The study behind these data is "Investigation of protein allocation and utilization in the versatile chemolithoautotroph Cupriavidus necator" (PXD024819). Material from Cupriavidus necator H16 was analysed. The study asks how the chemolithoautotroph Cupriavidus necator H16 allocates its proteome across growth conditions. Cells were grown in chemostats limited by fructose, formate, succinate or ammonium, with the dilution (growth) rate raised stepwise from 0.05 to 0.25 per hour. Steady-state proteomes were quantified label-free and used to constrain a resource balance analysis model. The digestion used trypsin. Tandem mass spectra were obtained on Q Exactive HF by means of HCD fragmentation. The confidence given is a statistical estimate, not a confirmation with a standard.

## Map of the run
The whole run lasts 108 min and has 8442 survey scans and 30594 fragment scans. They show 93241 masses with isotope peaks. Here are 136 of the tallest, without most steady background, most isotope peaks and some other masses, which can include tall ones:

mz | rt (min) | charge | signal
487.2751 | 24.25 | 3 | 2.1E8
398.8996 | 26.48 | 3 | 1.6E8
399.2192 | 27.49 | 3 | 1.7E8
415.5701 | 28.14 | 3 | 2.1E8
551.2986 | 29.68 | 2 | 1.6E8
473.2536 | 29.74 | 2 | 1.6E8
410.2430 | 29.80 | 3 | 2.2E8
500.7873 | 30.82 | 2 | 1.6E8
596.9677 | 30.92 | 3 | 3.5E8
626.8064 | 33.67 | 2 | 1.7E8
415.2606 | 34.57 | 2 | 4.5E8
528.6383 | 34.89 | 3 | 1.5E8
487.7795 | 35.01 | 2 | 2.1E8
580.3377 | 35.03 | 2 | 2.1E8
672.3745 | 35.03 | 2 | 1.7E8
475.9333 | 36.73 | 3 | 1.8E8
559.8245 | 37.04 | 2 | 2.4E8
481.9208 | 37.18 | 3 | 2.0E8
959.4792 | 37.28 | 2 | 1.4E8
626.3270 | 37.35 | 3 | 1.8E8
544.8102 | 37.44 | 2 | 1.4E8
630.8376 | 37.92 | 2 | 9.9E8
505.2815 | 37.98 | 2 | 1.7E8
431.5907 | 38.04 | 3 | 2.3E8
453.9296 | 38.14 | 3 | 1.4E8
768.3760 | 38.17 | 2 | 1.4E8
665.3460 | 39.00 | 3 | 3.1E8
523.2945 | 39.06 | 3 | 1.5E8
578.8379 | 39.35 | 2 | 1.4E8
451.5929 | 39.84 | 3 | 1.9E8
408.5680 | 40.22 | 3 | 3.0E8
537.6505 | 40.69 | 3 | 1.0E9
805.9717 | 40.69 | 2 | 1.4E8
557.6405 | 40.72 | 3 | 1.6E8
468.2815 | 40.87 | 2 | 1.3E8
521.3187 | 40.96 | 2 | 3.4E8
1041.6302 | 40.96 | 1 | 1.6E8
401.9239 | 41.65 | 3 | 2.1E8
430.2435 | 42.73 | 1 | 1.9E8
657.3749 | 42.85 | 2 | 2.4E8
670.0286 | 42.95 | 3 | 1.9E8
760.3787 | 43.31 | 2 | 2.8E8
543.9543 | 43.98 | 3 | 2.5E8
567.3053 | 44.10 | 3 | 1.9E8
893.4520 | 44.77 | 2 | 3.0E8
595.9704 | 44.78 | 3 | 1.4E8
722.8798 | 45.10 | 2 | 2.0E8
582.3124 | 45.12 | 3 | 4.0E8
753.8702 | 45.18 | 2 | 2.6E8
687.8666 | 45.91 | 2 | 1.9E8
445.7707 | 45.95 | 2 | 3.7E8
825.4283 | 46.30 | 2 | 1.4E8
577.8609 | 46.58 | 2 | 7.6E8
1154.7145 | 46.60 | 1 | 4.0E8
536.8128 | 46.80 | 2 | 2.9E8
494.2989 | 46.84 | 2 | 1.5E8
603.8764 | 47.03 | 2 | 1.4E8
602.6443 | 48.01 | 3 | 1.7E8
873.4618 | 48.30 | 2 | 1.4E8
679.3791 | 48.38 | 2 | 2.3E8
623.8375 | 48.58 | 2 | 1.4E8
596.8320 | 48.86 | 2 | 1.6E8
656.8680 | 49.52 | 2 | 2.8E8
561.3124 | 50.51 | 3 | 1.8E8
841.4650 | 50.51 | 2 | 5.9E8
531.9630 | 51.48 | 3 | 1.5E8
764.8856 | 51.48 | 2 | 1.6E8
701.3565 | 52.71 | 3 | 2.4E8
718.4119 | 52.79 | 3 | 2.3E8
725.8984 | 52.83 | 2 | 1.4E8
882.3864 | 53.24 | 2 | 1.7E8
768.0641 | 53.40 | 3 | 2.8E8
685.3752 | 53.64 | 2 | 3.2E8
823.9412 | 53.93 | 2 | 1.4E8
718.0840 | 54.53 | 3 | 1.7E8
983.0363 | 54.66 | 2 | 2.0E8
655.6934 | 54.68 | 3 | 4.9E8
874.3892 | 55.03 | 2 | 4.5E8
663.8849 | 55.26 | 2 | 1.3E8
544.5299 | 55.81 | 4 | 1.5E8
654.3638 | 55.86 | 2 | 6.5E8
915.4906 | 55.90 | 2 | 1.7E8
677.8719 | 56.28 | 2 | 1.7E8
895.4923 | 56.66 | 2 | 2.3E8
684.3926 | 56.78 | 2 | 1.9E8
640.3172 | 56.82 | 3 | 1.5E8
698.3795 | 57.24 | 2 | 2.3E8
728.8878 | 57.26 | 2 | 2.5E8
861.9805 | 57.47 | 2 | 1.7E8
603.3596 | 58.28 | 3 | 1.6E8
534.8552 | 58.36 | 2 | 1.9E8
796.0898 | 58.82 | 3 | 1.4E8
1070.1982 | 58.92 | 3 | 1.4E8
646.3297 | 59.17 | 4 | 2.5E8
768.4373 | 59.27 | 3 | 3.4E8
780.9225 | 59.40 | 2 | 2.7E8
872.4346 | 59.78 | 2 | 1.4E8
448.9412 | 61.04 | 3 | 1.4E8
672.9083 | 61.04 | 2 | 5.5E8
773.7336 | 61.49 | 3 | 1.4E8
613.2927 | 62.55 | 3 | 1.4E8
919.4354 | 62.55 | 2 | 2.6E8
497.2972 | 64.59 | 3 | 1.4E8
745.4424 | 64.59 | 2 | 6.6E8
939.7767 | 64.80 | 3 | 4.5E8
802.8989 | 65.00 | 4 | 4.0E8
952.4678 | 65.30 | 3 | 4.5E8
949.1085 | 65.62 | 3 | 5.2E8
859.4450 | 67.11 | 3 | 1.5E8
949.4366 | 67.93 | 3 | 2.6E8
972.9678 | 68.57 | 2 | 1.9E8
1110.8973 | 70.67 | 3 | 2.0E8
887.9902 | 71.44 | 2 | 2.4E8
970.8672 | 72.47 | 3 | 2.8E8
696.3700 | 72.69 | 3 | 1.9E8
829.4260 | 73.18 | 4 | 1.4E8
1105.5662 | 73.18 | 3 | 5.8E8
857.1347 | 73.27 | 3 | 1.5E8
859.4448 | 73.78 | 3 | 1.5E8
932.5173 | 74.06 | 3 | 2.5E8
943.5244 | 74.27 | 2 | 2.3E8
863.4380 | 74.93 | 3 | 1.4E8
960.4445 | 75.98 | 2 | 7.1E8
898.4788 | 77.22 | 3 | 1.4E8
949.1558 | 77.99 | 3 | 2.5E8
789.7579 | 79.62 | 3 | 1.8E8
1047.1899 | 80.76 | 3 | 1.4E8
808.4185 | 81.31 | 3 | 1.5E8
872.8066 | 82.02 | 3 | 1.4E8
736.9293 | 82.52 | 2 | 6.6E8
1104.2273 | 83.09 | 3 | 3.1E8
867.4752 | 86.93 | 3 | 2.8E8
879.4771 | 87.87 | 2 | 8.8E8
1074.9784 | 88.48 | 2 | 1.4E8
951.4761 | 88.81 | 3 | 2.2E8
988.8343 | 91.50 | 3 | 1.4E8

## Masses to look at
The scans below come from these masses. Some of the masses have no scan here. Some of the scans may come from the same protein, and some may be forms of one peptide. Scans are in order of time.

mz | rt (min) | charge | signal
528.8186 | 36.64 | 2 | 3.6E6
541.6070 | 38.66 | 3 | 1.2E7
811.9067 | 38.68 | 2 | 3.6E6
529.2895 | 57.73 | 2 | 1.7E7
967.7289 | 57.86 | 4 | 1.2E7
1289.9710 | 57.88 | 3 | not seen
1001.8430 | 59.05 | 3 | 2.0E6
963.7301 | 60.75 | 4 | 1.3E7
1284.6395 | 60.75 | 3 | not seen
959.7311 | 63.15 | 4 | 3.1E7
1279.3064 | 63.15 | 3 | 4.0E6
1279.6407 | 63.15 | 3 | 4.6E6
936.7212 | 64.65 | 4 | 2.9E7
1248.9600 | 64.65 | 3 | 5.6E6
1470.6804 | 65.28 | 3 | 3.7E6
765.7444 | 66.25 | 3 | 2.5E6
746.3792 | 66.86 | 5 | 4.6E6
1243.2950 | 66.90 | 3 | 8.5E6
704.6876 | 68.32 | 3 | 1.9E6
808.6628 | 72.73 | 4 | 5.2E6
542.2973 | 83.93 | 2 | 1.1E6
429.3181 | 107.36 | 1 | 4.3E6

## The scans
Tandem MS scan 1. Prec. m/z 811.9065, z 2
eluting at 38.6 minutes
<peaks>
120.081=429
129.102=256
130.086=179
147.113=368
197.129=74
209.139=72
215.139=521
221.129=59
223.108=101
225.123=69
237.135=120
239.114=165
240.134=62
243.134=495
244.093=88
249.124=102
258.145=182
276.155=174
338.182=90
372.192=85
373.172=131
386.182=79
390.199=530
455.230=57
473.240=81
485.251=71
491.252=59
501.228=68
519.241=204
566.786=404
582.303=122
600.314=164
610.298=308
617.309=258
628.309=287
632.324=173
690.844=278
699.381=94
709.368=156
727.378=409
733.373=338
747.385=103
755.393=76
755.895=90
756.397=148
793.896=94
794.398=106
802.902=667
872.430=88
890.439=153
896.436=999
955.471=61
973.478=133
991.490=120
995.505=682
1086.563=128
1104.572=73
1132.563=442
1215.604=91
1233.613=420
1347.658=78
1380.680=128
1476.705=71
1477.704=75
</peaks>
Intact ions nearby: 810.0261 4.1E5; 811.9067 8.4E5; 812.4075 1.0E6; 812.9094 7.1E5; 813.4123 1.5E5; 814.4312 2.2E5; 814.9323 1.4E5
Ions assigned: {"y1 +K": 147.113, "y2 +E": 276.155, "y4 +EN": 519.241, "y5 +L": 632.324, "y6 +T": 733.373, "y7 +Y": 896.436, "y8 +V": 995.505, "y9 +H": 1132.563, "y9++": 566.786, "y11 +FT": 1380.680, "y11++": 690.844, "y12++ +L": 747.385, "b2 +EL": 243.134, "b3 +F": 390.199, "b4 +T": 491.252, "b5 +H": 628.309, "b6 +V": 727.378, "b7 +Y": 890.439, "b8 +T": 991.490, "b9 +L": 1104.572, "b10 +E": 1233.613, "b10++": 617.309, "b11 +N": 1347.658, "b12 +E": 1476.705, "y1-H2O": 129.102, "y1-NH3": 130.086, "y2-H2O": 258.145, "y3-NH3": 373.172, "y4-H2O": 501.228, "b2-H2O": 225.123, "b3-H2O": 372.192, "b4-H2O": 473.240, "b5-H2O": 610.298, "b6-H2O": 709.368, "b7-H2O": 872.430, "b8-H2O": 973.478, "b9-H2O": 1086.563, "b10-H2O": 1215.604, "a2": 215.139, "a5": 600.314, "a6": 699.381, "parent-H2O++": 802.902, "internal HV-CO": 209.139, "internal FT-CO": 221.129, "internal HV": 237.135, "internal TH": 239.114, "internal EN": 244.093, "internal FT": 249.124, "internal THV": 338.182, "internal FTH": 386.182, "internal FTHV": 485.251, "Imm-F": 120.081, "b12 isotope": 1477.704}
Rank 1: ELFTHVYTLENEK
Match probability: 99%

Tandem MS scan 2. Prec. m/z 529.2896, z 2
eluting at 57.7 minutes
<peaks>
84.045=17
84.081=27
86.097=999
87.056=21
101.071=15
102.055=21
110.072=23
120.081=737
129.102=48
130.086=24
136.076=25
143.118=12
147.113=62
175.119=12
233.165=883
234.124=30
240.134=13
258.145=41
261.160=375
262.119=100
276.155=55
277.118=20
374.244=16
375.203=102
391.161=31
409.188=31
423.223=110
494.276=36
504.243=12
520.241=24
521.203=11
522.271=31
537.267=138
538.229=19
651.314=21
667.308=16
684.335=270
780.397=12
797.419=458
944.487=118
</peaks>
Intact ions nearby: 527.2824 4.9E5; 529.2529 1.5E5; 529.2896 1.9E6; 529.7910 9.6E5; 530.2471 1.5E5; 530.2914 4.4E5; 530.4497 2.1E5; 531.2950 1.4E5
Ions assigned: {"y1 +K": 147.113, "y2 +E": 276.155, "y3 +F": 423.223, "y4 +N": 537.267, "y5 +F": 684.335, "y6 +L": 797.419, "y7 +F": 944.487, "b2 +LF": 261.160, "b3 +L": 374.244, "y1-H2O": 129.102, "y1-NH3": 130.086, "y2-H2O": 258.145, "y4-NH3": 520.241, "y5-NH3": 667.308, "y6-NH3": 780.397, "a2": 233.165, "internal FN-CO": 234.124, "internal FN": 262.119, "internal FE": 277.118, "internal LFN": 375.203, "internal NFE": 391.161, "internal FNF": 409.188, "internal FLFN": 522.271, "internal FNFE": 538.229, "Imm-E-H2O": 84.045, "Imm-K-NH3": 84.081, "Imm-L/I": 86.097, "Imm-N": 87.056, "Imm-E": 102.055, "Imm-F": 120.081}
Rank 1: LFLFNFEK
Match probability: 99%

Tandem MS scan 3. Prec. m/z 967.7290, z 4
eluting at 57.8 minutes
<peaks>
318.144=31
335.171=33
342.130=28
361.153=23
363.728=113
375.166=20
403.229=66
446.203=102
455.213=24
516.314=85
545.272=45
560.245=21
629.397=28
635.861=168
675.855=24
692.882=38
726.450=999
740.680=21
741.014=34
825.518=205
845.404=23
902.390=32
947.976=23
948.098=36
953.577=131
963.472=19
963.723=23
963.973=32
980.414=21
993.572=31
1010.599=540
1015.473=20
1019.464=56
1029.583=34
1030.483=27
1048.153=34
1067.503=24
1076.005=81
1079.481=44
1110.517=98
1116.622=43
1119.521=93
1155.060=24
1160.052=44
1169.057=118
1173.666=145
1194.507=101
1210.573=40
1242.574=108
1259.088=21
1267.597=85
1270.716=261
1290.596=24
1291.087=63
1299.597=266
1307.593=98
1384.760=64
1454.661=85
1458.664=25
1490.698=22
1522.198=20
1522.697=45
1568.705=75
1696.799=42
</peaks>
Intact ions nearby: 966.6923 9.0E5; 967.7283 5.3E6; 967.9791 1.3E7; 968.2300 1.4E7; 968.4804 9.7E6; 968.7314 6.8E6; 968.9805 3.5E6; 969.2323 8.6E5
Ions assigned: {"y3 +VER": 403.229, "y4 +L": 516.314, "y5 +I": 629.397, "y6 +P": 726.450, "y6++": 363.728, "y7 +V": 825.518, "y8 +Q": 953.577, "y9 +G": 1010.599, "y10 +Y": 1173.666, "y11 +P": 1270.716, "y11++": 635.861, "y12 +N": 1384.760, "y12++": 692.882, "b8": 980.414, "b9 +V": 1079.481, "b10 +D": 1194.507, "b11 +L": 1307.593, "b12 +F": 1454.661, "b13 +N": 1568.705, "b14 +K": 1696.799, "b17++ +PED": 1019.464, "b18++ +I": 1076.005, "b19++ +S": 1119.521, "b20++ +V": 1169.057, "b21++ +M[+15.9949]": 1242.574, "b22++ +N": 1299.597, "b26++": 1522.198, "b27+++ +V": 1048.153, "y9-NH3": 993.572, "b19-H2O++": 1110.517, "b20-H2O++": 1160.052, "b22-H2O++": 1290.596, "b22-NH3++": 1291.087, "parent-NH3++++": 963.472, "internal PYG": 318.144, "internal PED": 342.130, "internal VM[+15.9949]N": 361.153, "internal NPY": 375.166, "internal PYGQ": 446.203, "internal PEDI": 455.213, "internal PYGQV": 545.272, "parent-NH3++++ isotope": 963.723, "parent-NH3++++ 2nd isotope": 963.973, "b26++ isotope": 1522.697}
Rank 1: GM[+15.9949]DFEIRDVDLFNKPEDISVM[+15.9949]NPYGQVPILVER
Match probability: 99%

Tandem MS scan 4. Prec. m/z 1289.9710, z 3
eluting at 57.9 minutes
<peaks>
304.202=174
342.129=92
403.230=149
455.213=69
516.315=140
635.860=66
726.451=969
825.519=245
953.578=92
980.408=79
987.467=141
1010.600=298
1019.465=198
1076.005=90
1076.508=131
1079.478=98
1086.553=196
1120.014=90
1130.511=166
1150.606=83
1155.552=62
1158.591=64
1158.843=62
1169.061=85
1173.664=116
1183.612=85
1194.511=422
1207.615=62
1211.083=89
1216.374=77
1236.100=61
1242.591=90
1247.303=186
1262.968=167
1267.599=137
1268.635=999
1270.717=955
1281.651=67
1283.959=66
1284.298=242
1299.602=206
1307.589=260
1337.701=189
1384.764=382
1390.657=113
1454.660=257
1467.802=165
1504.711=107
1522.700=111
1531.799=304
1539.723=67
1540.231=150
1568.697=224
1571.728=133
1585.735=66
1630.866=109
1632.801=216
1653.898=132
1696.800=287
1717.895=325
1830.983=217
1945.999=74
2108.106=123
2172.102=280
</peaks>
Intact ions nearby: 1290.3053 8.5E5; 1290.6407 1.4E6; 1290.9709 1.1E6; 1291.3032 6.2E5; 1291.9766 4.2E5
The same neutral mass as scan 3, in a different charge state and at about the same time. Shared peaks include scan 3's y6, y7, y8, y9, y10, y11, y11++ and y12.
Ions assigned: {"y3 +VER": 403.230, "y4 +L": 516.315, "y6 +PI": 726.451, "y7 +V": 825.519, "y8 +Q": 953.578, "y9 +G": 1010.600, "y10 +Y": 1173.664, "y11 +P": 1270.717, "y11++": 635.860, "y12 +N": 1384.764, "y13 +M[+15.9949]": 1531.799, "y14 +V": 1630.866, "y15 +S": 1717.895, "y16 +I": 1830.983, "y17 +D": 1945.999, "y19 +PE": 2172.102, "y19++": 1086.553, "y20++ +K": 1150.606, "y21++ +N": 1207.615, "y23++ +LF": 1337.701, "y30+++": 1183.612, "b8": 980.408, "b9 +V": 1079.478, "b10 +D": 1194.511, "b11 +L": 1307.589, "b12 +F": 1454.660, "b13 +N": 1568.697, "b14 +K": 1696.800, "b17++ +PED": 1019.465, "b18++ +I": 1076.005, "b20++ +SV": 1169.061, "b22++ +M[+15.9949]N": 1299.602, "b27++": 1571.728, "y13-CH4SO": 1467.802, "y15-CH4SO": 1653.898, "y19-CH4SO": 2108.106, "b10-CH4SO": 1130.511, "b12-CH4SO": 1390.657, "b13-CH4SO": 1504.711, "b14-CH4SO": 1632.801, "parent-CH4SO+++": 1268.635, "parent-H2O+++": 1283.959, "parent-NH3+++": 1284.298, "internal PED": 342.129, "internal PEDI": 455.213, "b18++ isotope": 1076.508}
Rank 1: GM[+15.9949]DFEIRDVDLFNKPEDISVM[+15.9949]NPYGQVPILVER
Match probability: 99%

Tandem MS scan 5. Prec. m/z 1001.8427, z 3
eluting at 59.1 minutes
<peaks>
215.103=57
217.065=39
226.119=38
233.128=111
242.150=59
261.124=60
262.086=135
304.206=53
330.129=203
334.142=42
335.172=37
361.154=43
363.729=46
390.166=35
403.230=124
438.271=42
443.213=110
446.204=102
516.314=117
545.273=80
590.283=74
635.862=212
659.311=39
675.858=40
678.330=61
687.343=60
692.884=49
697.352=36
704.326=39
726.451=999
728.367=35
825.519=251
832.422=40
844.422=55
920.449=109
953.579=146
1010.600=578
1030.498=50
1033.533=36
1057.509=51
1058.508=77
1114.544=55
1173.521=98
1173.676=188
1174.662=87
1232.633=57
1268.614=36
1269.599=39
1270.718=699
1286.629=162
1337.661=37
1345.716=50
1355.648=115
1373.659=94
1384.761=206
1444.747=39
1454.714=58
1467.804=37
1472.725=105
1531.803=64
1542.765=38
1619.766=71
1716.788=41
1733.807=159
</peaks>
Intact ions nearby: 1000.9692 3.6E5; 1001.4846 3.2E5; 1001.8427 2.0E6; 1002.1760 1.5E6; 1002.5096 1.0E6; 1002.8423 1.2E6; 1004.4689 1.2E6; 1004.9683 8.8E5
Relative to scan 3, the neutral mass is about 864.38 Da lighter. The peaks in common include scan 3's y6++, y7, y8, y9, y11, y11++, y12 and y12++. Shifted by that mass: scan 3's b9 to 215.103 (b2 here), b10 to 330.129 (b3 here), b11 to 443.213 (b4 here), b12 to 590.283 (b5 here), b13 to 704.326 (b6 here).
Ions assigned: {"y3 +VER": 403.230, "y4 +L": 516.314, "y6 +PI": 726.451, "y6++": 363.729, "y7 +V": 825.519, "y8 +Q": 953.579, "y9 +G": 1010.600, "y11 +PY": 1270.718, "y11++": 635.862, "y12 +N": 1384.761, "y12++": 692.884, "y13 +M[+15.9949]": 1531.803, "y25++": 1444.747, "b2 +DV": 215.103, "b3 +D": 330.129, "b4 +L": 443.213, "b5 +F": 590.283, "b6 +N": 704.326, "b7 +K": 832.422, "b9 +PE": 1058.508, "b11 +DI": 1286.629, "b12 +S": 1373.659, "b13 +V": 1472.725, "b14 +M[+15.9949]": 1619.766, "b15 +N": 1733.807, "y13-CH4SO": 1467.804, "b11-H2O": 1268.614, "b11-NH3": 1269.599, "b12-H2O": 1355.648, "b12-H2O++": 678.330, "b13-H2O": 1454.714, "b15-NH3": 1716.788, "internal PY-CO": 233.128, "internal PY": 261.124, "internal M[+15.9949]N": 262.086, "internal SVM[+15.9949]": 334.142, "internal VM[+15.9949]N": 361.154, "internal QVPI": 438.271, "internal PYGQ": 446.204, "internal PYGQV": 545.273}
Rank 1: DVDLFNKPEDISVM[+15.9949]NPYGQVPILVER
Match probability: 99%

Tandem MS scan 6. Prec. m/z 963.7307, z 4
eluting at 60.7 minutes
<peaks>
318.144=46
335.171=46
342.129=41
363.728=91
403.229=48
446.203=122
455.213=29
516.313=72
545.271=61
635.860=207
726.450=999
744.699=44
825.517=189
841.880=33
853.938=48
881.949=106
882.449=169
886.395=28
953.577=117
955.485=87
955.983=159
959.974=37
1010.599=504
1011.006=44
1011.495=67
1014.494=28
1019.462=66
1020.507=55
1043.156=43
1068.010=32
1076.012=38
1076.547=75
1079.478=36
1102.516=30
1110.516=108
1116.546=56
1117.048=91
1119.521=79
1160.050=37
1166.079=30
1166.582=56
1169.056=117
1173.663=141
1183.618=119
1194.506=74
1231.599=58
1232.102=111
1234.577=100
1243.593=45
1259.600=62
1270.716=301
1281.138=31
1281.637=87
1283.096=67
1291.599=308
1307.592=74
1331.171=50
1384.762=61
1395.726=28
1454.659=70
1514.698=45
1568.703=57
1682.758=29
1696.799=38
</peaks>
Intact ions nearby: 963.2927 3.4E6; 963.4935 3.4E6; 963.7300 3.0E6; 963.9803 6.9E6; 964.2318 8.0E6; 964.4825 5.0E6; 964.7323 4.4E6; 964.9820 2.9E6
Compared with scan 3, the neutral mass is about 15.99 Da lighter. Shared peaks include that scan's y6++, y7, y8, y9, y10, y11, y11++ and y12. Moved by the same mass, divided by the ion's charge: that scan's b21++ to 1234.577, b22++ to 1291.599.
Ions assigned: {"y3 +VER": 403.229, "y4 +L": 516.313, "y6 +PI": 726.450, "y6++": 363.728, "y7 +V": 825.517, "y8 +Q": 953.577, "y9 +G": 1010.599, "y10 +Y": 1173.663, "y11 +P": 1270.716, "y11++": 635.860, "y12 +N": 1384.762, "b9": 1079.478, "b10 +D": 1194.506, "b11 +L": 1307.592, "b12 +F": 1454.659, "b13 +N": 1568.703, "b14 +K": 1696.799, "b17++ +PED": 1019.462, "b18++ +I": 1076.012, "b19++ +S": 1119.521, "b20++ +V": 1169.056, "b21++ +M": 1234.577, "b22++ +N": 1291.599, "b11-CH4SO": 1243.593, "b19-H2O++": 1110.516, "b20-H2O++": 1160.050, "b22-NH3++": 1283.096, "internal PYG": 318.144, "internal PED": 342.129, "internal PYGQ": 446.203, "internal PEDI": 455.213, "internal PYGQV": 545.271}
Rank 1: GM[+15.9949]DFEIRDVDLFNKPEDISVMNPYGQVPILVER
Match probability: 99%

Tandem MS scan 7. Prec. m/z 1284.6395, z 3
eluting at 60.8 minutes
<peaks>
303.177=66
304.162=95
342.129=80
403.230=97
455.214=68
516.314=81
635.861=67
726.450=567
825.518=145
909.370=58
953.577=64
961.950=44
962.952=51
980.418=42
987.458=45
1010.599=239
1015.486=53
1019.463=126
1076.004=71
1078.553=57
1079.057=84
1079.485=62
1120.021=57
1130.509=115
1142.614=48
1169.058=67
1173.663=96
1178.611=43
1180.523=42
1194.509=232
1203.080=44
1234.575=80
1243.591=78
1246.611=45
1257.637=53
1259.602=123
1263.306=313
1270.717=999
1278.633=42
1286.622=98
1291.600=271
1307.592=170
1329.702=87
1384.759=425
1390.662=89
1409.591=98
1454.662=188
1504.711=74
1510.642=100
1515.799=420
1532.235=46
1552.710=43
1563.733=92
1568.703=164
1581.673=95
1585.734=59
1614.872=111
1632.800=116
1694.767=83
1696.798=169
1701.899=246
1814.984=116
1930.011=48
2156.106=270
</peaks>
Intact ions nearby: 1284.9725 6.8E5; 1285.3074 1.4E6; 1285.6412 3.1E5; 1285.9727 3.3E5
The same neutral mass as scan 6, at another charge and at about the same time. Shared peaks include scan 6's y6, y7, y8, y9, y10, y11, y11++ and y12.
Ions assigned: {"y2 +ER": 304.162, "y3 +V": 403.230, "y4 +L": 516.314, "y6 +PI": 726.450, "y7 +V": 825.518, "y8 +Q": 953.577, "y9 +G": 1010.599, "y10 +Y": 1173.663, "y11 +P": 1270.717, "y11++": 635.861, "y12 +N": 1384.759, "y13 +M": 1515.799, "y14 +V": 1614.872, "y15 +S": 1701.899, "y16 +I": 1814.984, "y17 +D": 1930.011, "y19 +PE": 2156.106, "y19++": 1078.553, "y20++ +K": 1142.614, "y23++ +LFN": 1329.702, "b8": 980.418, "b9 +V": 1079.485, "b10 +D": 1194.509, "b11 +L": 1307.592, "b12 +F": 1454.662, "b13 +N": 1568.703, "b14 +K": 1696.798, "b16++ +PE": 961.950, "b17++ +D": 1019.463, "b18++ +I": 1076.004, "b20++ +SV": 1169.058, "b21++ +M": 1234.575, "b22++ +N": 1291.600, "b27++": 1563.733, "b9-CH4SO": 1015.486, "b10-CH4SO": 1130.509, "b11-CH4SO": 1243.591, "b12-CH4SO": 1390.662, "b13-CH4SO": 1504.711, "b14-CH4SO": 1632.800, "parent-CH4SO+++": 1263.306, "parent-H2O+++": 1278.633, "internal PED": 342.129, "internal PEDI": 455.214, "y19++ isotope": 1079.057}
Rank 1: GM[+15.9949]DFEIRDVDLFNKPEDISVMNPYGQVPILVER
Match probability: 99%

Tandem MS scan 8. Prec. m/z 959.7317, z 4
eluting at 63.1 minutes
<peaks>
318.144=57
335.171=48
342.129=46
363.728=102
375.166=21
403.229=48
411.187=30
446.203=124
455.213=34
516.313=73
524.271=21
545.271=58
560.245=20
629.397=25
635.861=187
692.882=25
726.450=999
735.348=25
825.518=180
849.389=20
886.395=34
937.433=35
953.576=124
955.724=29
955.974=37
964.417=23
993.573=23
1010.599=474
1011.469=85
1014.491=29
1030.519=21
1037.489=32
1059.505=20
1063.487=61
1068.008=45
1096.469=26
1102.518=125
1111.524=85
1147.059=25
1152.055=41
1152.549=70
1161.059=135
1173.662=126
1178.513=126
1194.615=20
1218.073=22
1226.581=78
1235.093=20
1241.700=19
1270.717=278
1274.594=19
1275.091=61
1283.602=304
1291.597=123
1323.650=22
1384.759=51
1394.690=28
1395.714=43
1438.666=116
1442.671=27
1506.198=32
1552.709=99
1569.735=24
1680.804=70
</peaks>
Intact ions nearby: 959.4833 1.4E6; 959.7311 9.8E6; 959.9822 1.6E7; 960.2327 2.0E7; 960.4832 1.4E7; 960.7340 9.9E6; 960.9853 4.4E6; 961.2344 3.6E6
Relative to scan 6, this peptide measures about 16.00 Da lighter. Shared peaks include scan 6's y6++, y7, y8, y9, y10, y11, y11++ and y12. Moved by the same mass: that scan's b9 to 1063.487, b10 to 1178.513, b11 to 1291.597, b12 to 1438.666, b13 to 1552.709.
Ions assigned: {"y3 +VER": 403.229, "y4 +L": 516.313, "y5 +I": 629.397, "y6 +P": 726.450, "y6++": 363.728, "y7 +V": 825.518, "y8 +Q": 953.576, "y9 +G": 1010.599, "y10 +Y": 1173.662, "y11 +P": 1270.717, "y11++": 635.861, "y12 +N": 1384.759, "y12++": 692.882, "b7": 849.389, "b8 +D": 964.417, "b9 +V": 1063.487, "b10 +D": 1178.513, "b11 +L": 1291.597, "b12 +F": 1438.666, "b13 +N": 1552.709, "b14 +K": 1680.804, "b17++ +PED": 1011.469, "b18++ +I": 1068.008, "b19++ +S": 1111.524, "b20++ +V": 1161.059, "b21++ +M": 1226.581, "b22++ +N": 1283.602, "b26++": 1506.198, "b27+++ +V": 1037.489, "y9-NH3": 993.573, "b19-H2O++": 1102.518, "b20-H2O++": 1152.055, "b20-NH3++": 1152.549, "b21-NH3++": 1218.073, "b22-NH3++": 1275.091, "internal PYG": 318.144, "internal PED": 342.129, "internal NPY": 375.166, "internal PYGQ": 446.203, "internal PEDI": 455.213, "internal PYGQV": 545.271}
Rank 1: GMDFEIRDVDLFNKPEDISVMNPYGQVPILVER
Match probability: 99%

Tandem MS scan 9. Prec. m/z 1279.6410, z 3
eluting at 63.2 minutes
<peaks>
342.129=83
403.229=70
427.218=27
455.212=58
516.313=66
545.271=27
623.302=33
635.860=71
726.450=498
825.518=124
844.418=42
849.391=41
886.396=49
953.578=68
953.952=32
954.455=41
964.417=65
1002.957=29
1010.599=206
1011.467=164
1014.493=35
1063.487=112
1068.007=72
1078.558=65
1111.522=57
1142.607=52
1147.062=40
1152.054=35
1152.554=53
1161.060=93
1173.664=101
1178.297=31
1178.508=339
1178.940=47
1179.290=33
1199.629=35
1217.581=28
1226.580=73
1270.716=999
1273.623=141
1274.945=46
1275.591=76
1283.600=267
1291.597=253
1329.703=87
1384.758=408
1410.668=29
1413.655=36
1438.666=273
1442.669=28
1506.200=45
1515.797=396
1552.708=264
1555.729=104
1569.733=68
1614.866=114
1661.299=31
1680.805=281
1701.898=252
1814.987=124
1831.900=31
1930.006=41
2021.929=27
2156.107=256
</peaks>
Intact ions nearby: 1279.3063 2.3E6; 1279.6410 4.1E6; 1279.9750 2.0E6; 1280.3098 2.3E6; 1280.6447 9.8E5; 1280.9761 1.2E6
Ions assigned: {"y3 +VER": 403.229, "y4 +L": 516.313, "y6 +PI": 726.450, "y7 +V": 825.518, "y8 +Q": 953.578, "y9 +G": 1010.599, "y10 +Y": 1173.664, "y11 +P": 1270.716, "y11++": 635.860, "y12 +N": 1384.758, "y13 +M": 1515.797, "y14 +V": 1614.866, "y15 +S": 1701.898, "y16 +I": 1814.987, "y17 +D": 1930.006, "y19 +PE": 2156.107, "y19++": 1078.558, "y20++ +K": 1142.607, "y21++ +N": 1199.629, "y23++ +LF": 1329.703, "b7": 849.391, "b8 +D": 964.417, "b9 +V": 1063.487, "b10 +D": 1178.508, "b11 +L": 1291.597, "b12 +F": 1438.666, "b13 +N": 1552.708, "b14 +K": 1680.805, "b16++ +PE": 953.952, "b17 +D": 2021.929, "b17++": 1011.467, "b18++ +I": 1068.007, "b19++ +S": 1111.522, "b20++ +V": 1161.060, "b21++ +M": 1226.580, "b22++ +N": 1283.600, "b24++ +PY": 1413.655, "b26++ +GQ": 1506.200, "b27++ +V": 1555.729, "b17-NH3++": 1002.957, "b20-H2O++": 1152.054, "b20-NH3++": 1152.554, "b21-H2O++": 1217.581, "a12": 1410.668, "parent-NH3+++": 1273.623, "internal PED": 342.129, "internal PEDI": 455.212, "internal PYGQV": 545.271, "b16++ isotope": 954.455}
Rank 1: GMDFEIRDVDLFNKPEDISVMNPYGQVPILVER via the M+1 peak
Match probability: 99%

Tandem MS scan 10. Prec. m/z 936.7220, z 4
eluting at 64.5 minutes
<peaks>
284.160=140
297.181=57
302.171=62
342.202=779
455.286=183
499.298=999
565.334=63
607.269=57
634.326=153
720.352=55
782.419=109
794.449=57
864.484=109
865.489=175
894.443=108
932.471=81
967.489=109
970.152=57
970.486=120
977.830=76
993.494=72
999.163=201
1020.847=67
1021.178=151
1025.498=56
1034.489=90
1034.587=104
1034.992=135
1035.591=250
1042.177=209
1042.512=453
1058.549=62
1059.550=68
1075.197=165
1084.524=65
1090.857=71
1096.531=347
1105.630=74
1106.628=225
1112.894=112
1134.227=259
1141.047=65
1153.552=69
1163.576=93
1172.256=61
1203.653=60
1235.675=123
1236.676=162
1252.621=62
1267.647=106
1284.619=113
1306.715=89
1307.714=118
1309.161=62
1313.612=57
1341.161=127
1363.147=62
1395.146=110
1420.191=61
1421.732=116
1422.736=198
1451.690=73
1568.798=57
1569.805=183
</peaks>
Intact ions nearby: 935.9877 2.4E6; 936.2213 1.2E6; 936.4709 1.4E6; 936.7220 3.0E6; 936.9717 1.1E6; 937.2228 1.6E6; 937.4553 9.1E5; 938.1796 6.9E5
Ions assigned: {"y4": 499.298, "y7 +PAD": 782.419, "y11": 1267.647, "y11++": 634.326, "y16++": 967.489, "y21++": 1284.619, "y22++ +I": 1341.161, "y22+++": 894.443, "y24+++ +NI": 970.152, "y25+++ +S": 999.163, "y26+++ +E": 1042.177, "y27+++ +Y": 1096.531, "y28+++ +L": 1134.227, "b3 +DLI": 342.202, "b4 +L": 455.286, "y11-CH4SO": 1203.653, "y21-CH4SO++": 1252.621, "y22-CH4SO++": 1309.161, "internal PHPQLM[+15.9949]": 720.352, "y24+++ isotope": 970.486, "y26+++ isotope": 1042.512}
Rank 1: DLILYESNIINEYIDERFPHPQLM[+15.9949]PADPVQR via the M+2 peak
Match probability: 90%

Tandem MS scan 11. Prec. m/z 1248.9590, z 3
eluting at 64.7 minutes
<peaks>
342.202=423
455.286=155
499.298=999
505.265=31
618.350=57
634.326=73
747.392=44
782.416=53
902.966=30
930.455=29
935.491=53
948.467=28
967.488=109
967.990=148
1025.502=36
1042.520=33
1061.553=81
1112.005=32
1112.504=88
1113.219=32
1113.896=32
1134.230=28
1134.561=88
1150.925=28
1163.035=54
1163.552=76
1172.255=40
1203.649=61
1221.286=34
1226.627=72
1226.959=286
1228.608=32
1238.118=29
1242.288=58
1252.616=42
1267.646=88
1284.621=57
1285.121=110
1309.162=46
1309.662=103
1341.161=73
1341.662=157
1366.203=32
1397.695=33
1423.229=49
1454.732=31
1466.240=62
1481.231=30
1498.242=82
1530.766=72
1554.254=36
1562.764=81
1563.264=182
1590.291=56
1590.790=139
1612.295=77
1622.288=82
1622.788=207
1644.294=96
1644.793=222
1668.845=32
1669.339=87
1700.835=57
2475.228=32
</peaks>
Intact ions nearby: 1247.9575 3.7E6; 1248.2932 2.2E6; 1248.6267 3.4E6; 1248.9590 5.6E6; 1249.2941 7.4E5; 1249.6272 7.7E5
Ions assigned: {"y4": 499.298, "y7 +PAD": 782.416, "y11": 1267.646, "y11++": 634.326, "y15++": 902.966, "y16++ +E": 967.488, "y21++": 1284.621, "y22++ +I": 1341.161, "y23++ +I": 1397.695, "y24++ +N": 1454.732, "y25++ +S": 1498.242, "y26++ +E": 1562.764, "y27++ +Y": 1644.294, "y28++ +L": 1700.835, "y28+++": 1134.230, "b3 +DLI": 342.202, "b4 +L": 455.286, "b5 +Y": 618.350, "b6 +E": 747.392, "b8 +SN": 948.467, "b9 +I": 1061.553, "b20": 2475.228, "b20++": 1238.118, "b27++": 1622.288, "y9-NH3": 1025.502, "y11-CH4SO": 1203.649, "y16-CH4SO++": 935.491, "y21-CH4SO++": 1252.616, "y22-CH4SO++": 1309.162, "y25-CH4SO++": 1466.240, "y26-CH4SO++": 1530.766, "y26-NH3++": 1554.254, "y27-CH4SO++": 1612.295, "y28-CH4SO++": 1668.845, "b8-H2O": 930.455, "b22-H2O++": 1341.662, "parent-CH4SO+++": 1226.627, "parent-NH3+++": 1242.288, "y16++ isotope": 967.990, "y28+++ isotope": 1134.561, "parent-CH4SO+++ isotope": 1226.959, "y21++ isotope": 1285.121, "y22-CH4SO++ isotope": 1309.662, "y26++ isotope": 1563.264, "b27++ isotope": 1622.788, "y27++ isotope": 1644.793, "y28-CH4SO++ isotope": 1669.339}
Rank 1: DLILYESNIINEYIDERFPHPQLM[+15.9949]PADPVQR via the M+3 peak
Match probability: 90%

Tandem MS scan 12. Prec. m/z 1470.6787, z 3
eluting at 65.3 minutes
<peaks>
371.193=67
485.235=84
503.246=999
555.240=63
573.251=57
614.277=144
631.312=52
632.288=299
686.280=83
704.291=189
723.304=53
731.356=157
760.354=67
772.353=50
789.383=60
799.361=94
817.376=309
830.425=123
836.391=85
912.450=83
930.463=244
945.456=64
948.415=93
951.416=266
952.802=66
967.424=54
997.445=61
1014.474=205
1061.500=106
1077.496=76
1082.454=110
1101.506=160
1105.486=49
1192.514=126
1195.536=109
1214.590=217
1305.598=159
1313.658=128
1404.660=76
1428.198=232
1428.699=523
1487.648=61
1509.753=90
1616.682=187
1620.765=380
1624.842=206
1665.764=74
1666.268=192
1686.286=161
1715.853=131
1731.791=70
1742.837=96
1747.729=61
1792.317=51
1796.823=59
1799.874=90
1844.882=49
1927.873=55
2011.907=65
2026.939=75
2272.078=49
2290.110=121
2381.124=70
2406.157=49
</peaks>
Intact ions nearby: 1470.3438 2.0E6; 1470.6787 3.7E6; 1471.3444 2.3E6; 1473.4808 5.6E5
Ions assigned: no assignments
Rank 1: unidentified

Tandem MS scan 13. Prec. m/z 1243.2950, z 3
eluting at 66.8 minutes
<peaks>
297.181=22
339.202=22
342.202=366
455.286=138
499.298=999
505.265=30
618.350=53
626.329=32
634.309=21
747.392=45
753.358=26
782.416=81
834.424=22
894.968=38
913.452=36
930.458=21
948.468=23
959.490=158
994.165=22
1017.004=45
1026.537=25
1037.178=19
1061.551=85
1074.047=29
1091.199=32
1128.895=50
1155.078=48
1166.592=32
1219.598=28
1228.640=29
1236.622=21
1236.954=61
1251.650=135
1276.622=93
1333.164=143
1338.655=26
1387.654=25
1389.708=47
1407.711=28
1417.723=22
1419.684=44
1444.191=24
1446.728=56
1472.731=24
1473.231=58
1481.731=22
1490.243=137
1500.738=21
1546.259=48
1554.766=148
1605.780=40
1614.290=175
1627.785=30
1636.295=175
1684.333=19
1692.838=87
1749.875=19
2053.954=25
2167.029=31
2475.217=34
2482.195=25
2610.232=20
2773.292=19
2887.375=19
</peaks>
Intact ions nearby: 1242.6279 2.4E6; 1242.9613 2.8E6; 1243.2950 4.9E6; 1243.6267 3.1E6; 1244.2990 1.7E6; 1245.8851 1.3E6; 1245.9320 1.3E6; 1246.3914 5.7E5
Ions assigned: {"y4": 499.298, "y7 +PAD": 782.416, "y8 +M": 913.452, "y9 +L": 1026.537, "y11 +PQ": 1251.650, "y11++": 626.329, "y15++": 894.968, "y16++ +E": 959.490, "y17++ +D": 1017.004, "y19++ +YI": 1155.078, "y20++ +E": 1219.598, "y21++ +N": 1276.622, "y22++ +I": 1333.164, "y23++ +I": 1389.708, "y24++ +N": 1446.728, "y25++ +S": 1490.243, "y26++ +E": 1554.766, "y27++ +Y": 1636.295, "y28++ +L": 1692.838, "y28+++": 1128.895, "y29+++ +I": 1166.592, "b3 +DLI": 342.202, "b4 +L": 455.286, "b5 +Y": 618.350, "b6 +E": 747.392, "b7 +S": 834.424, "b8 +N": 948.468, "b9 +I": 1061.551, "b12 +INE": 1417.723, "b20": 2475.217, "b24++": 1472.731, "b27++ +PAD": 1614.290, "y9-NH3++": 505.265, "y25-NH3++": 1481.731, "y26-NH3++": 1546.259, "y27-NH3++": 1627.785, "y28-NH3++": 1684.333, "b8-H2O": 930.458, "b27-NH3++": 1605.780, "parent-H2O+++": 1236.622, "parent-NH3+++": 1236.954, "internal PQL": 339.202, "b24++ isotope": 1473.231}
Rank 1: DLILYESNIINEYIDERFPHPQLMPADPVQR via the M+2 peak
Match probability: 99%

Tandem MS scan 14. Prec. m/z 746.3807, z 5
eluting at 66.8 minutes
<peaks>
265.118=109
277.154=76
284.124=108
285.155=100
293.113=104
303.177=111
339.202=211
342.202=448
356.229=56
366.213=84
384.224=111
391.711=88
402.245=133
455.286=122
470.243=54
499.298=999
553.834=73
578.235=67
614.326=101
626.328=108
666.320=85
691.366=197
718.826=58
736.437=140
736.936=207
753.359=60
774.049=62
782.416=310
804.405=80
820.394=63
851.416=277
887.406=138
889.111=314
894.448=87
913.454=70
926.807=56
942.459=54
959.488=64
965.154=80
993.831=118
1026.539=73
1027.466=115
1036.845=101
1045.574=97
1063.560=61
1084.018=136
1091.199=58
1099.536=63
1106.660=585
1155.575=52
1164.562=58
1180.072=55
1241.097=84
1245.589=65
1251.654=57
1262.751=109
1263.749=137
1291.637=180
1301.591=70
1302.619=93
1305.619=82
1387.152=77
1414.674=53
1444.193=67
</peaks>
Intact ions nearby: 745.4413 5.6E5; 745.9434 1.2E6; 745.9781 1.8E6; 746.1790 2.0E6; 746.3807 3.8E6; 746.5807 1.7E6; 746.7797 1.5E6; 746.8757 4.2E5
Ions assigned: {"y2 +QR": 303.177, "y3 +V": 402.245, "y4 +P": 499.298, "y5 +D": 614.326, "y7 +PA": 782.416, "y7++": 391.711, "y8 +M": 913.454, "y9 +L": 1026.539, "y11 +PQ": 1251.654, "y11++": 626.328, "y16++": 959.488, "y21+++": 851.416, "y22+++ +I": 889.111, "y23+++ +I": 926.807, "y25+++ +SN": 993.831, "y26+++ +E": 1036.845, "y27+++ +Y": 1091.199, "b3 +DLI": 342.202, "b4 +L": 455.286, "internal YE-CO": 265.118, "internal LY": 277.154, "internal PAD": 284.124, "internal YE": 293.113, "internal PQL": 339.202, "internal PQLM": 470.243}
Rank 1: DLILYESNIINEYIDERFPHPQLMPADPVQR via the M+2 peak
Match probability: 98%

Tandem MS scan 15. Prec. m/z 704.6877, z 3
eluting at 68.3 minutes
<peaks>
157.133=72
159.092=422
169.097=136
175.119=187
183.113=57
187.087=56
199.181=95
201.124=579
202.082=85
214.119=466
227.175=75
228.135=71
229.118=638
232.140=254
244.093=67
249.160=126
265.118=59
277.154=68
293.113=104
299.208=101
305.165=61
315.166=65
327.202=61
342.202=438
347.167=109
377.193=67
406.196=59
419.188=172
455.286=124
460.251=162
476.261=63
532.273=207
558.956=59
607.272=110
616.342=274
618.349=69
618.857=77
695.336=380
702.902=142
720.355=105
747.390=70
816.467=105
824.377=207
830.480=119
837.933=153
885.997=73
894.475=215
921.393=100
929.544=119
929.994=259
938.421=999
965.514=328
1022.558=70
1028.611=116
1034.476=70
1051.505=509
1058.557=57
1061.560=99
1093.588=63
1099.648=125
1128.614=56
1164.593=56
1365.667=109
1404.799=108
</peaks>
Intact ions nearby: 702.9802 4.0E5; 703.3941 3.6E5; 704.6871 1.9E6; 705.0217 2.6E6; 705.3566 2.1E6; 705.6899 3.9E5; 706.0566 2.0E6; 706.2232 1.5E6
Ions assigned: {"y1 +R": 175.119, "y3 +DE": 419.188, "y4 +I": 532.273, "y5 +Y": 695.336, "y6 +E": 824.377, "y7 +N": 938.421, "y8 +I": 1051.505, "y9 +I": 1164.593, "y11 +SN": 1365.667, "b2 +DL": 229.118, "b3 +I": 342.202, "b4 +L": 455.286, "b5 +Y": 618.349, "b6 +E": 747.390, "b9 +SNI": 1061.560, "y7-NH3": 921.393, "y8-NH3": 1034.476, "a2": 201.124, "internal LI-CO": 199.181, "internal SN": 202.082, "internal LI": 227.175, "internal NI": 228.135, "internal NE": 244.093, "internal LY-CO": 249.160, "internal YE-CO": 265.118, "internal LY": 277.154, "internal YE": 293.113, "internal SNI": 315.166, "internal LYE": 406.196}
Rank 1: DLILYESNIINEYIDER
Match probability: 99%

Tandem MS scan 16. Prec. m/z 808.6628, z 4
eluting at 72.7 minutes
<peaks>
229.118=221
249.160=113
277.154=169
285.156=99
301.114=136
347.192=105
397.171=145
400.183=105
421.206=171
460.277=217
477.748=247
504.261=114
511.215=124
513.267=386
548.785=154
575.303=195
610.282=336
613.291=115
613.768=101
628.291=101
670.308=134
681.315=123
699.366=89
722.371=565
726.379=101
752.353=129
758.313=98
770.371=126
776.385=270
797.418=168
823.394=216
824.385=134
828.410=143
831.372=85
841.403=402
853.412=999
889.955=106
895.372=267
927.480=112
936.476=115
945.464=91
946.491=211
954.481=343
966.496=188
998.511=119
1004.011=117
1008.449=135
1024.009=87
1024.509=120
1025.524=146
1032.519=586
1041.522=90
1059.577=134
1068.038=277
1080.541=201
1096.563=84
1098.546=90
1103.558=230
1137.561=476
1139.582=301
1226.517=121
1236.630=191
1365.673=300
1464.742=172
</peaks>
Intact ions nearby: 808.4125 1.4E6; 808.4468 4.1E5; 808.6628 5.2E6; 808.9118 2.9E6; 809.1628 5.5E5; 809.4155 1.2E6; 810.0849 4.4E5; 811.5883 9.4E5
Ions assigned: no assignments
Rank 1: unidentified

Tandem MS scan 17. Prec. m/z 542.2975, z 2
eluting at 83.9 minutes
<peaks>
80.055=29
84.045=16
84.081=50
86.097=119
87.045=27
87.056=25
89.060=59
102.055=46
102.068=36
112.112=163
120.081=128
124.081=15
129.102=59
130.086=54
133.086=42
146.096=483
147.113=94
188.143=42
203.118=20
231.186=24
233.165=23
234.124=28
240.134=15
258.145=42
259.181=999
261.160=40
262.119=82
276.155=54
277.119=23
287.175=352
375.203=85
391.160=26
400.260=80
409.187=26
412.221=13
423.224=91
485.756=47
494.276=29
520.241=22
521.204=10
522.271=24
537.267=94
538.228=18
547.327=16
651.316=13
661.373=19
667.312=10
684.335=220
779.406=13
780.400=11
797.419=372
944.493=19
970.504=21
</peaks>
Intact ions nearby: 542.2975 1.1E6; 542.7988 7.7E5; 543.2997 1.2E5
Compared with scan 2, this peptide measures about 26.02 Da heavier. The peaks in common include that scan's y1, y2, y3, y4, y5, y6 and y7. Moved by the same mass: scan 2's b2 to 287.175, b3 to 400.260.
Ions assigned: {"y1 +K": 147.113, "y2 +E": 276.155, "y3 +F": 423.224, "y4 +N": 537.267, "y5 +F": 684.335, "y6 +L": 797.419, "y7 +F": 944.493, "b2 +[+26.0157]-LF": 287.175, "b3 +L": 400.260, "b4 +F": 547.327, "b5 +N": 661.373, "y1-H2O": 129.102, "y1-NH3": 130.086, "y2-H2O": 258.145, "y4-NH3": 520.241, "y5-NH3": 667.312, "y6-H2O": 779.406, "y6-NH3": 780.400, "a1": 112.112, "a2": 259.181, "internal FL-CO": 233.165, "internal FN-CO": 234.124, "internal FL": 261.160, "internal FN": 262.119, "internal FE": 277.119, "internal LFN": 375.203, "internal NFE": 391.160, "internal FNF": 409.187, "internal FLFN": 522.271, "internal FNFE": 538.228, "Imm-E-H2O": 84.045, "Imm-K-NH3": 84.081, "Imm-L/I": 86.097, "Imm-N": 87.056, "Imm-E": 102.055, "Imm-F": 120.081}
Rank 1: [+26.0157]-LFLFNFEK
Match probability: 50%

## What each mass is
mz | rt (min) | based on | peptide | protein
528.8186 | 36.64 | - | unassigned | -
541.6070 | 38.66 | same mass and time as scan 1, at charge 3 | ELFTHVYTLENEK | sspA
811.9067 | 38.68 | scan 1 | ELFTHVYTLENEK | sspA
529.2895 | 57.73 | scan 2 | LFLFNFEK | sspA
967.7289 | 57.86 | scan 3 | GM[+15.9949]DFEIRDVDLFNKPEDISVM[+15.9949]NPYGQVPILVER | sspA
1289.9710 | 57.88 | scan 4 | GM[+15.9949]DFEIRDVDLFNKPEDISVM[+15.9949]NPYGQVPILVER | sspA
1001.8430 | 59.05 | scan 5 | DVDLFNKPEDISVM[+15.9949]NPYGQVPILVER | sspA
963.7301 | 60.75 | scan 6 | GM[+15.9949]DFEIRDVDLFNKPEDISVMNPYGQVPILVER | sspA
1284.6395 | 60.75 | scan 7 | GM[+15.9949]DFEIRDVDLFNKPEDISVMNPYGQVPILVER | sspA
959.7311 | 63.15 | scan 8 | GMDFEIRDVDLFNKPEDISVMNPYGQVPILVER | sspA
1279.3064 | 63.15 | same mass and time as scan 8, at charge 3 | GMDFEIRDVDLFNKPEDISVMNPYGQVPILVER | sspA
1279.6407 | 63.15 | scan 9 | GMDFEIRDVDLFNKPEDISVMNPYGQVPILVER via the M+1 peak | sspA
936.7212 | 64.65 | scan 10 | DLILYESNIINEYIDERFPHPQLM[+15.9949]PADPVQR via the M+2 peak | sspA
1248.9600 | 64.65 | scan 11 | DLILYESNIINEYIDERFPHPQLM[+15.9949]PADPVQR via the M+3 peak | sspA
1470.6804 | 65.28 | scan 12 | unassigned | -
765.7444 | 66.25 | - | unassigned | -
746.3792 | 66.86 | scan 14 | DLILYESNIINEYIDERFPHPQLMPADPVQR via the M+2 peak | sspA
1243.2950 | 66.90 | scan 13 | DLILYESNIINEYIDERFPHPQLMPADPVQR via the M+2 peak | sspA
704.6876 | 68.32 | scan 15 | DLILYESNIINEYIDER | sspA
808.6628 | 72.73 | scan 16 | unassigned | -
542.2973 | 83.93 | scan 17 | [+26.0157]-LFLFNFEK (uncertain) | sspA, if the peptide is right
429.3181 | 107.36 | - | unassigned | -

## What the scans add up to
- Scans 1, 2, 3, 4, 5, 6, 7, 8, 9, 10, 11, 13, 14 and 15: 6 peptides of Glutathione S-transferase (sspA, Q0K6A8). These scans cover residues 24-87 and 92-112 of its 203 residues. Scan 17 may belong here too.